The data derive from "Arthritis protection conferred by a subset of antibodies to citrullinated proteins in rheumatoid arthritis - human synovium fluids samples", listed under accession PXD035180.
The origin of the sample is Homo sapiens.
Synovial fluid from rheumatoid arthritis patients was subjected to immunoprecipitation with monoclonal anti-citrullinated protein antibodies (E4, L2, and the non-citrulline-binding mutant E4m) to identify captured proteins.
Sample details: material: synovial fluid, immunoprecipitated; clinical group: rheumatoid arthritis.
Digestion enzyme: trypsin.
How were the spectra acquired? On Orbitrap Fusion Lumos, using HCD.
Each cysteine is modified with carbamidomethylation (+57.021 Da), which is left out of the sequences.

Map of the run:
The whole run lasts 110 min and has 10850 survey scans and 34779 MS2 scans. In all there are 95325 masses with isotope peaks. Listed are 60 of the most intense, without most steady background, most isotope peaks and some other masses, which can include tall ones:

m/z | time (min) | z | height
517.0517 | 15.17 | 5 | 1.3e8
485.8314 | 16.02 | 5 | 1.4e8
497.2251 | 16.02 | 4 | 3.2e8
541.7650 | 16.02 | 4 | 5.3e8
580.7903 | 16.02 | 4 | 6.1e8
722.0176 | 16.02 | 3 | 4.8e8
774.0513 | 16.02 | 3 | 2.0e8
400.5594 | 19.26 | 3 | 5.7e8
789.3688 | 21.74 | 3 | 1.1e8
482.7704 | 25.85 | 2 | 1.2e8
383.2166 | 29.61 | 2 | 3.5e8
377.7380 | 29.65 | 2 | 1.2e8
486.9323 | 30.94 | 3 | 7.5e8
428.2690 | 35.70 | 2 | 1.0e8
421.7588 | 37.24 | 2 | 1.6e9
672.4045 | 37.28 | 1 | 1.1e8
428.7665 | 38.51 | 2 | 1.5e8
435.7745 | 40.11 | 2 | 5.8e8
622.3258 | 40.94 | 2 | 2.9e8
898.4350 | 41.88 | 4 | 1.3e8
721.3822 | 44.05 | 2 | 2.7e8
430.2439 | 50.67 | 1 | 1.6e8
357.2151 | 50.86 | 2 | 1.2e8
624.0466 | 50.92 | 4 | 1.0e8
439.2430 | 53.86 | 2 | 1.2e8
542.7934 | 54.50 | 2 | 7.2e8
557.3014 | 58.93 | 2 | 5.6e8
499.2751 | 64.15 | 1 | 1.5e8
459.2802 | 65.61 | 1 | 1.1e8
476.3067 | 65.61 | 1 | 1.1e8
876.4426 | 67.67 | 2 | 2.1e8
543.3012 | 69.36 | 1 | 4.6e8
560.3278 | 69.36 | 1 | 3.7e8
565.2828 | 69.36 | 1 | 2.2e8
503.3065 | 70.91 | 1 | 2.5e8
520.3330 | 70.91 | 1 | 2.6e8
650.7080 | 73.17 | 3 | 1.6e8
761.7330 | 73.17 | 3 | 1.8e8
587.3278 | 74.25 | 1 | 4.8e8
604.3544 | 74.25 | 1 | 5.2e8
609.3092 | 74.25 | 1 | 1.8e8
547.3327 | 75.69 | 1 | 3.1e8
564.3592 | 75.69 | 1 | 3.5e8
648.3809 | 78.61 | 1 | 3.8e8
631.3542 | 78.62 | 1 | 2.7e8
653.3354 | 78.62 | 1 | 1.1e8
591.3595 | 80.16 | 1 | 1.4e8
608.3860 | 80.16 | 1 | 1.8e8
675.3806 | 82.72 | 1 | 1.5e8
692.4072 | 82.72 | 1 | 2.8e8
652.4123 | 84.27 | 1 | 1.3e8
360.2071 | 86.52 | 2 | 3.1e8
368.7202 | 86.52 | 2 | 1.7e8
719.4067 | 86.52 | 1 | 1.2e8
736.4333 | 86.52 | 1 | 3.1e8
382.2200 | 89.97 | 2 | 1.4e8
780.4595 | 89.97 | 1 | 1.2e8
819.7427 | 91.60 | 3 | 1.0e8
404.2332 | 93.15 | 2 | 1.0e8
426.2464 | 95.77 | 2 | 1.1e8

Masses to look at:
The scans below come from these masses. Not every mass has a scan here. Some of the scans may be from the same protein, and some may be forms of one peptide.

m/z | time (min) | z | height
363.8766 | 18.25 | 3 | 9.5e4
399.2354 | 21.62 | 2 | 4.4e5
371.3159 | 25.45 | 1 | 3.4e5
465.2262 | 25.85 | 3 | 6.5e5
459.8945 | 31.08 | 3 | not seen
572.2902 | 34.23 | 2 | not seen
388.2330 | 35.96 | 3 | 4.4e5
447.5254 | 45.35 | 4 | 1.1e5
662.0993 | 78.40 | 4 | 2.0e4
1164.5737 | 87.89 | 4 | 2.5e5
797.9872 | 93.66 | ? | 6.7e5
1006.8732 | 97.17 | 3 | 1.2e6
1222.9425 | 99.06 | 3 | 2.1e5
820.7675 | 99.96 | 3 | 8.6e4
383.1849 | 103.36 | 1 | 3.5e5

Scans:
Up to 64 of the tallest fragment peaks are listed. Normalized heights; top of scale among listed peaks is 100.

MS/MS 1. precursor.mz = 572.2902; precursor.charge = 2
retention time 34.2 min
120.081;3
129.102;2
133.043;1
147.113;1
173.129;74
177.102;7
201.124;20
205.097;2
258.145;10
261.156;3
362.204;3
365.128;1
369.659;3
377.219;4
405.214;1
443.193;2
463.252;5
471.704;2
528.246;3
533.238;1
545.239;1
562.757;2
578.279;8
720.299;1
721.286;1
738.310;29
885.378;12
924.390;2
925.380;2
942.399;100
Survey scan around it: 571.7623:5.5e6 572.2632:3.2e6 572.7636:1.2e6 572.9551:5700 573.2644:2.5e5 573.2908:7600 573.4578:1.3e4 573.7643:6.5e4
Matched peaks: nothing assigned
First choice: no confident match
A peptide near this m/z would explain some peaks: SLGFCDTTNK (2+), giving y1 147.113, b2 201.124, b3 258.145, y2 261.156, y3 362.204, b4 405.214, y4 463.252, y5 578.279, y6 738.310, y7 885.378, y8 942.399

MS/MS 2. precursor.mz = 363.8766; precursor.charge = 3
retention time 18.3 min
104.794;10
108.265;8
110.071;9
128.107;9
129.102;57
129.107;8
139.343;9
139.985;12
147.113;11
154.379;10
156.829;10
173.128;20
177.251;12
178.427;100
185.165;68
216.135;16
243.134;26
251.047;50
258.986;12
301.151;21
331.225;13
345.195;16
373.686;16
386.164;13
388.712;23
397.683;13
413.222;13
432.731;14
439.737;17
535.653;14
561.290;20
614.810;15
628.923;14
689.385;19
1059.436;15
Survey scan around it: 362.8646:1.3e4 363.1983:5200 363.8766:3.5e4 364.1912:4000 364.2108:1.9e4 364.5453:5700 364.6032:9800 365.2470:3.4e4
Matched peaks: nothing assigned
First choice: no peptide assigned

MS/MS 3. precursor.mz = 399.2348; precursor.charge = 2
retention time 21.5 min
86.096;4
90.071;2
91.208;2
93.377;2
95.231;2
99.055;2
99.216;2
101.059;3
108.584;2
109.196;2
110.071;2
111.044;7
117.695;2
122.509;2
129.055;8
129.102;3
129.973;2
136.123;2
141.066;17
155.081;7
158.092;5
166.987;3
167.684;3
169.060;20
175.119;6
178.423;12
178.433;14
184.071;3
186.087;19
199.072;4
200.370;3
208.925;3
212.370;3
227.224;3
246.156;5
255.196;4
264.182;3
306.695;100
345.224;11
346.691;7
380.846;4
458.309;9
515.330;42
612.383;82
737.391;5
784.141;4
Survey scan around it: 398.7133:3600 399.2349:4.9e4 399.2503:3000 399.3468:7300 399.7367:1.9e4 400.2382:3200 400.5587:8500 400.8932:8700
Matched peaks:
m/z 175.119: y1 +R
m/z 345.224: y2 +K(ac)
m/z 458.309: y3 +L
m/z 515.330: y4 +G
m/z 612.383: y5 +P
m/z 306.695: y5²⁺
m/z 186.087: b2 +GQ
m/z 169.060: b2-NH3
m/z 158.092: a2
m/z 155.081: int PG
m/z 86.096: imm(L/I)
First choice: GQPGLK(ac)R (high, 90%)
From: A disintegrin and metalloproteinase with thrombospondin motifs 10 (ADAMTS10, Q9H324)

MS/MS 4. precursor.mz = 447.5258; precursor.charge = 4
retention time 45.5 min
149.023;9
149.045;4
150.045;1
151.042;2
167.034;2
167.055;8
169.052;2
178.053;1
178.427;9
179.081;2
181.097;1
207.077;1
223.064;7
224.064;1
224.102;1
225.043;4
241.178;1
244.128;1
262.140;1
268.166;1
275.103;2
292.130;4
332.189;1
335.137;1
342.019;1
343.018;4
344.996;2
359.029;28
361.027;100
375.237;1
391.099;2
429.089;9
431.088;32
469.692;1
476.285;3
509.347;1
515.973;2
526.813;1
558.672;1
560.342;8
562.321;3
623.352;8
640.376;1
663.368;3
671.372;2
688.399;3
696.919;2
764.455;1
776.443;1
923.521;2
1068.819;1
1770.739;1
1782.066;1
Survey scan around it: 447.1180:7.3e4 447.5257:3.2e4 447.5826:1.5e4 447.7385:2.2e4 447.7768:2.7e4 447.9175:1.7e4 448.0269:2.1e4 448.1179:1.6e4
Matched peaks:
m/z 262.140: y2 +DK
m/z 562.321: y5 +TAK
m/z 663.368: y6 +T
m/z 332.189: y6²⁺
m/z 923.521: y8 +FL
m/z 515.973: y14³⁺
m/z 558.672: y15³⁺ +K
m/z 509.347: b5
m/z 244.128: y2-H2O
m/z 764.455: y14-H2O²⁺
First choice: LKGPLLNKFLTTAKDK (high, 90%)
From: Complement C3 (C3, P01024)

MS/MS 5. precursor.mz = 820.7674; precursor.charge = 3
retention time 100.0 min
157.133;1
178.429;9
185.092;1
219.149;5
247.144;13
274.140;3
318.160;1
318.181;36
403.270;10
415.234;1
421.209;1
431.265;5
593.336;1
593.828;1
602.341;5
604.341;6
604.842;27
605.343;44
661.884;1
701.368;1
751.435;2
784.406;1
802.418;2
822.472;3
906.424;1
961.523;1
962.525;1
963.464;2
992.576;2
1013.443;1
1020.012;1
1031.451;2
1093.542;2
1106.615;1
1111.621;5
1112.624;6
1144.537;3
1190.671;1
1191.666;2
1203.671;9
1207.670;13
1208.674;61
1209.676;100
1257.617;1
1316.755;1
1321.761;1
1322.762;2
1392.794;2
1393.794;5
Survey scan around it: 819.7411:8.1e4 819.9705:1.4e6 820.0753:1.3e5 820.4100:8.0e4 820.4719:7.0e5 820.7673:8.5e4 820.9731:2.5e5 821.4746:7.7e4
Matched peaks:
m/z 751.435: y7
m/z 822.472: y8 +A
m/z 992.576: y10 +GL
m/z 1106.615: y11 +N
m/z 1203.671: y12 +P
m/z 602.341: y12²⁺
m/z 1316.755: y13 +L
m/z 1031.451: b10
m/z 1144.537: b11 +I
m/z 1257.617: b12 +L
m/z 593.336: y12-H2O²⁺
m/z 593.828: y12-NH3²⁺
m/z 1013.443: b10-H2O
First choice: GIETGSEDLEILPNGLAFISSGLK (high, 90%)
From: Serum paraoxonase/arylesterase 1 (PON1, P27169)

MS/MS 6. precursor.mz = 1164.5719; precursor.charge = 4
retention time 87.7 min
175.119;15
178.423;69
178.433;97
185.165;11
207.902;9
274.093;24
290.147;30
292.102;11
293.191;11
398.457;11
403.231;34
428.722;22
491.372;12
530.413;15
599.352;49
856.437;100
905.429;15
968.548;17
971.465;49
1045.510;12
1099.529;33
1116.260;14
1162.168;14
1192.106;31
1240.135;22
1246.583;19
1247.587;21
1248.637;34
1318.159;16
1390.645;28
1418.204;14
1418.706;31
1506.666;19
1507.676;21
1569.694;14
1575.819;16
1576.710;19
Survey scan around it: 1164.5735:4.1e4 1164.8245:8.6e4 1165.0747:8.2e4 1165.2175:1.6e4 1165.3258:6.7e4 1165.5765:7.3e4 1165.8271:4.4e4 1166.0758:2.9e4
Matched peaks: nothing assigned
First choice: no confident match

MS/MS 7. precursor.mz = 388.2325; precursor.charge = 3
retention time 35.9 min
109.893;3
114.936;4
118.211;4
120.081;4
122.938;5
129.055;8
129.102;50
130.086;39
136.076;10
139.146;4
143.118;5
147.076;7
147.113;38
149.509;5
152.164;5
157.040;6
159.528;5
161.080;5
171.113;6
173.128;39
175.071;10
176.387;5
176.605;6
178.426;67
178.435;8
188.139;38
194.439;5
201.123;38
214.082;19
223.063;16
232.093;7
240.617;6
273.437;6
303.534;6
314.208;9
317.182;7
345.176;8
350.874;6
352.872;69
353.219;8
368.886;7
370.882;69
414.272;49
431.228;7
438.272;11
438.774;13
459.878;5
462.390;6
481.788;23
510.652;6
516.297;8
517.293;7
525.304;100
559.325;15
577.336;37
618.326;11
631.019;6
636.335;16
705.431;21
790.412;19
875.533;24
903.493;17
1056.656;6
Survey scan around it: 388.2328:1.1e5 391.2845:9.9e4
Matched peaks:
m/z 147.113: y1 +K
m/z 414.272: y4 +PGI
m/z 577.336: y5 +Y
m/z 705.431: y6 +K
m/z 353.219: y6²⁺
m/z 875.533: y8 +GL
m/z 438.272: y8²⁺
m/z 481.788: y9²⁺ +S
m/z 525.304: y10²⁺ +S
m/z 201.123: b2 +IS
m/z 345.176: b4 +SG
m/z 903.493: b9
m/z 129.102: y1-H2O
m/z 130.086: y1-NH3
m/z 516.297: y10-H2O²⁺
m/z 173.128: a2
m/z 317.182: a4
m/z 143.118: int GL-CO
m/z 147.076: int SS-CO
m/z 171.113: int GL
m/z 175.071: int SS
m/z 214.082: int SSG-H2O
m/z 232.093: int SSG
m/z 431.228: int YPGI
m/z 136.076: imm(Y)
First choice: ISSGLKYPGIK (very high, 99%)
From: Serum paraoxonase/arylesterase 1 (PON1, P27169)

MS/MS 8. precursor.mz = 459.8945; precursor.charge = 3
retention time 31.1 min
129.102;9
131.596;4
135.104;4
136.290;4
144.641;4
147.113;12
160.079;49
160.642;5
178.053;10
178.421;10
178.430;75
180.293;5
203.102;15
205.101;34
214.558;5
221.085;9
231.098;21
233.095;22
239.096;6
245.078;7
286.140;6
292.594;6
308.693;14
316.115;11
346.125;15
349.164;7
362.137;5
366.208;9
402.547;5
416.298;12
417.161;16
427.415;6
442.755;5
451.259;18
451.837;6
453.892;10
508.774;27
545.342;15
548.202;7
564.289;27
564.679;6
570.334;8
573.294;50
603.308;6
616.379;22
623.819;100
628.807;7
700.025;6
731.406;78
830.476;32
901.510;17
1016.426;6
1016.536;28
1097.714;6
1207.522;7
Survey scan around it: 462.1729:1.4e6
Matched peaks:
m/z 147.113: y1 +K
m/z 416.298: y3 +RL
m/z 545.342: y4 +E
m/z 616.379: y5 +A
m/z 308.693: y5²⁺
m/z 731.406: y6 +D
m/z 366.208: y6²⁺
m/z 830.476: y7 +V
m/z 901.510: y8 +A
m/z 451.259: y8²⁺
m/z 1016.536: y9 +D
m/z 508.774: y9²⁺
m/z 573.294: y10²⁺ +E
m/z 623.819: y11²⁺ +T
m/z 233.095: b2 +MT
m/z 362.137: b3 +E
m/z 548.202: b5 +DA
m/z 129.102: y1-H2O
m/z 564.289: y10-H2O²⁺
m/z 205.101: a2
m/z 453.892: p-H2O³⁺
m/z 203.102: int TE-CO
m/z 231.098: int TE
m/z 245.078: int ED
m/z 286.140: int DAV
m/z 316.115: int EDA
m/z 346.125: int TED
m/z 417.161: int TEDA
First choice: MTEDAVDAERLK (very high, 99%)
From: Complement C3 (C3, P01024)

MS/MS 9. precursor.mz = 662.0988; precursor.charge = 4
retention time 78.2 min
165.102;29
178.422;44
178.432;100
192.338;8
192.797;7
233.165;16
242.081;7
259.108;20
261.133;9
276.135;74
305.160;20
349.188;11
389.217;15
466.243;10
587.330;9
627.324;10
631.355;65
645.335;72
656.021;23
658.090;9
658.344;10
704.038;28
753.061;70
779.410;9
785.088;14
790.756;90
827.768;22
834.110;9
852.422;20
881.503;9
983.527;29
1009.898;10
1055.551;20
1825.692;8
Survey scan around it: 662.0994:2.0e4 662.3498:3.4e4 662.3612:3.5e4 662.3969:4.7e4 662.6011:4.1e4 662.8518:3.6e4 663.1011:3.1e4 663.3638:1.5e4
Matched peaks:
m/z 466.243: y4
m/z 852.422: y8
m/z 983.527: y18²⁺
m/z 656.021: y18³⁺
m/z 1055.551: y20²⁺ +GS
m/z 704.038: y20³⁺
m/z 753.061: y21³⁺ +F
m/z 790.756: y22³⁺ +L
m/z 276.135: b2 +FQ
m/z 389.217: b3 +L
m/z 259.108: b2-NH3
First choice: FQLFGSPSGQKDLLFKDSAIGFSR (high, 90%)
From: Lactotransferrin (LTF, P02788)

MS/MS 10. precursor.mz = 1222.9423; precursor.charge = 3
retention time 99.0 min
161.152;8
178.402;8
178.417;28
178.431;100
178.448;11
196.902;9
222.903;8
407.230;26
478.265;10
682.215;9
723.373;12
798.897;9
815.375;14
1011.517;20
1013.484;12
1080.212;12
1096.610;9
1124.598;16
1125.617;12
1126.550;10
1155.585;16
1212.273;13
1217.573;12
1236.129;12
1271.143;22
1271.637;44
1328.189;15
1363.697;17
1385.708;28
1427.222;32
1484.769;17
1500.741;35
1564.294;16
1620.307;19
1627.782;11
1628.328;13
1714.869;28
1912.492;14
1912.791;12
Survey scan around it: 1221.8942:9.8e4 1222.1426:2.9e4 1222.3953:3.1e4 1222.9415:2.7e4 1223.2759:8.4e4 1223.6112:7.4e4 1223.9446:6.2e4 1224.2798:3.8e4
Matched peaks:
m/z 407.230: y3 +PYK
m/z 478.265: y4 +A
m/z 1011.517: y9
m/z 1124.598: y10 +I
m/z 1385.708: y13 +GGF
m/z 1500.741: y14 +D
m/z 1714.869: y16 +TL
m/z 1271.143: y24²⁺
m/z 1427.222: y27²⁺ +QAI
m/z 1155.585: y32³⁺
m/z 1013.484: b9
m/z 1126.550: b10 +I
m/z 798.897: b14²⁺
m/z 1271.637: y24²⁺ 13C
First choice: DSPIQCIQAIAENRADAVTLDGGFIYEAGLAPYK (high, 90%)
From: Lactotransferrin (LTF, P02788)

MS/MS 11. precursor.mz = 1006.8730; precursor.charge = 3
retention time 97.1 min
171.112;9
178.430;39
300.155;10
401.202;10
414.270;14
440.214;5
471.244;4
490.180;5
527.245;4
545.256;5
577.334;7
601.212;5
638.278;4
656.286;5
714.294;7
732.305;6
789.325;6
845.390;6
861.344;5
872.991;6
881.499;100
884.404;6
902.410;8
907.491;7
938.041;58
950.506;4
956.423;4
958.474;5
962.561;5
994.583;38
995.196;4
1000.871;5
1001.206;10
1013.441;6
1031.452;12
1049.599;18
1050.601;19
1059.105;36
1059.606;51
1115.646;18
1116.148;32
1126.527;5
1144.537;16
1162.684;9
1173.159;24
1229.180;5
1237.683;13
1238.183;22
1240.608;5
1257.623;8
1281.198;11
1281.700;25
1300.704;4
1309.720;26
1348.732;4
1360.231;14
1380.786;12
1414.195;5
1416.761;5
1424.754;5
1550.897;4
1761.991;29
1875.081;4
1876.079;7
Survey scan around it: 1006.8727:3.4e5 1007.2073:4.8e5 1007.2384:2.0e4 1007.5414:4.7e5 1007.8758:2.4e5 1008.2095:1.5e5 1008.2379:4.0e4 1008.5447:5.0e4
Compared with scan 5, this peptide measures about 558.32 Da heavier. Shared peaks include scan 5's b10, b11 and b12. Moved by the same mass, divided by the ion's charge: scan 5's y8 to 1380.786 (y13 here), y10 to 1550.897 (y15 here), y12 to 1761.991 (y17 here), y12²⁺ to 881.499 (y17²⁺ here), y13 to 1875.081 (y18 here).
Matched peaks:
m/z 414.270: y4
m/z 577.334: y5 +Y
m/z 962.561: y9
m/z 1049.599: y10 +S
m/z 1162.684: y11 +I
m/z 1380.786: y13 +AF
m/z 1550.897: y15 +GL
m/z 1761.991: y17 +PN
m/z 881.499: y17²⁺
m/z 1875.081: y18 +L
m/z 938.041: y18²⁺
m/z 994.583: y19²⁺ +I
m/z 1059.105: y20²⁺ +E
m/z 1115.646: y21²⁺ +L
m/z 1173.159: y22²⁺ +D
m/z 1237.683: y23²⁺ +E
m/z 1281.198: y24²⁺ +S
m/z 1360.231: y26²⁺ +TG
m/z 1424.754: y27²⁺ +E
m/z 171.112: b2 +GI
m/z 300.155: b3 +E
m/z 401.202: b4 +T
m/z 545.256: b6 +GS
m/z 789.325: b8 +ED
m/z 902.410: b9 +L
m/z 1031.452: b10 +E
m/z 1144.537: b11 +I
m/z 1257.623: b12 +L
m/z 872.991: y17-NH3²⁺
m/z 1300.704: y25-H2O²⁺
m/z 440.214: b5-H2O
m/z 527.245: b6-H2O
m/z 656.286: b7-H2O
m/z 884.404: b9-H2O
m/z 1013.441: b10-H2O
m/z 1126.527: b11-H2O
m/z 1000.871: p-H2O³⁺
m/z 1001.206: p-NH3³⁺
m/z 471.244: int DLEI
m/z 1050.601: y10 13C
m/z 1059.606: y20²⁺ 13C
m/z 1116.148: y21²⁺ 13C
m/z 1238.183: y23²⁺ 13C
m/z 1281.700: y24²⁺ 13C
m/z 1876.079: y18 13C
First choice: GIETGSEDLEILPNGLAFISSGLKYPGIK (very high, 99%)
From: Serum paraoxonase/arylesterase 1 (PON1, P27169)

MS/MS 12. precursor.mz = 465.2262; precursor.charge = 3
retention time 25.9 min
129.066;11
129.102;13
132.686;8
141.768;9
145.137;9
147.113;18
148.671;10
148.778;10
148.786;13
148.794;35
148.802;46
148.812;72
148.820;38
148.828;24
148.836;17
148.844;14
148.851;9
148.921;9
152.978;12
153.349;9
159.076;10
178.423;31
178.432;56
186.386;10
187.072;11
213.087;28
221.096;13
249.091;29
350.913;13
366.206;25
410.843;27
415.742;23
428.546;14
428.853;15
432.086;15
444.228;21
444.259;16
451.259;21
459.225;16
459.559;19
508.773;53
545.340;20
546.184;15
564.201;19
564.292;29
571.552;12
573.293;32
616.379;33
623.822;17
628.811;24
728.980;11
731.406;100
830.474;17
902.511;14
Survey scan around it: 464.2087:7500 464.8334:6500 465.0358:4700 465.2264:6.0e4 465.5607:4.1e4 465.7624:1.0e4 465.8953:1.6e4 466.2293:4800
Against scan 8, the neutral mass is about 16.00 Da heavier. The peaks in common include scan 8's y5, y6, y6²⁺, y7, y8²⁺, y9²⁺, y10²⁺ and y11²⁺. Moved by the same mass: scan 8's b2 to 249.091, b5 to 564.201.
Matched peaks:
m/z 147.113: y1 +K
m/z 545.340: y4 +ERL
m/z 616.379: y5 +A
m/z 731.406: y6 +D
m/z 366.206: y6²⁺
m/z 830.474: y7 +V
m/z 415.742: y7²⁺
m/z 451.259: y8²⁺ +A
m/z 508.773: y9²⁺ +D
m/z 573.293: y10²⁺ +E
m/z 623.822: y11²⁺ +T
m/z 249.091: b2 +M(ox)T
m/z 564.201: b5 +EDA
m/z 129.102: y1-H2O
m/z 564.292: y10-H2O²⁺
m/z 546.184: b5-H2O
m/z 221.096: a2
m/z 459.225: p-H2O³⁺
m/z 159.076: int DA-CO
m/z 187.072: int DA
m/z 459.559: p-H2O³⁺ 13C
First choice: M(ox)TEDAVDAERLK (very high, 99%)
From: Complement C3 (C3, P01024)

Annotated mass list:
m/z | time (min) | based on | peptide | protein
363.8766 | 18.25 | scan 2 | not assigned | -
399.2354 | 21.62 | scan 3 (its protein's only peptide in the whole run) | GQPGLK(ac)R | ADAMTS10 (rests on one peptide)
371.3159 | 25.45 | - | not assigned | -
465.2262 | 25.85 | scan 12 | M(ox)TEDAVDAERLK | C3
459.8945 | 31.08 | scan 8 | MTEDAVDAERLK | C3
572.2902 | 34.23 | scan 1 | not assigned | -
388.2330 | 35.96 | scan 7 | ISSGLKYPGIK | PON1
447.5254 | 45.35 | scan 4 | LKGPLLNKFLTTAKDK | C3
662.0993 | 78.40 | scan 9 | FQLFGSPSGQKDLLFKDSAIGFSR | LTF
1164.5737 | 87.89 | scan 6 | not assigned | -
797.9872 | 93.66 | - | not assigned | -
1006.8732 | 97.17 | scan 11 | GIETGSEDLEILPNGLAFISSGLKYPGIK | PON1
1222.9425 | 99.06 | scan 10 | DSPIQCIQAIAENRADAVTLDGGFIYEAGLAPYK | LTF
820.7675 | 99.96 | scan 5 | GIETGSEDLEILPNGLAFISSGLK | PON1
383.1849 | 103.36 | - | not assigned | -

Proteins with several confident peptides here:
- Scans 4, 8 and 12: 2 peptides of Complement C3 (C3, P01024). These scans cover residues 990-1001 and 1202-1217 of its 1663 residues.
- Scans 5, 7 and 11: 3 peptides of Serum paraoxonase/arylesterase 1 (PON1, P27169). These scans cover residues 47-75 of its 355 residues.
- Scans 9 and 10: 2 peptides of Lactotransferrin (LTF, P02788). These scans cover residues 59-92 and 305-328 of its 710 residues.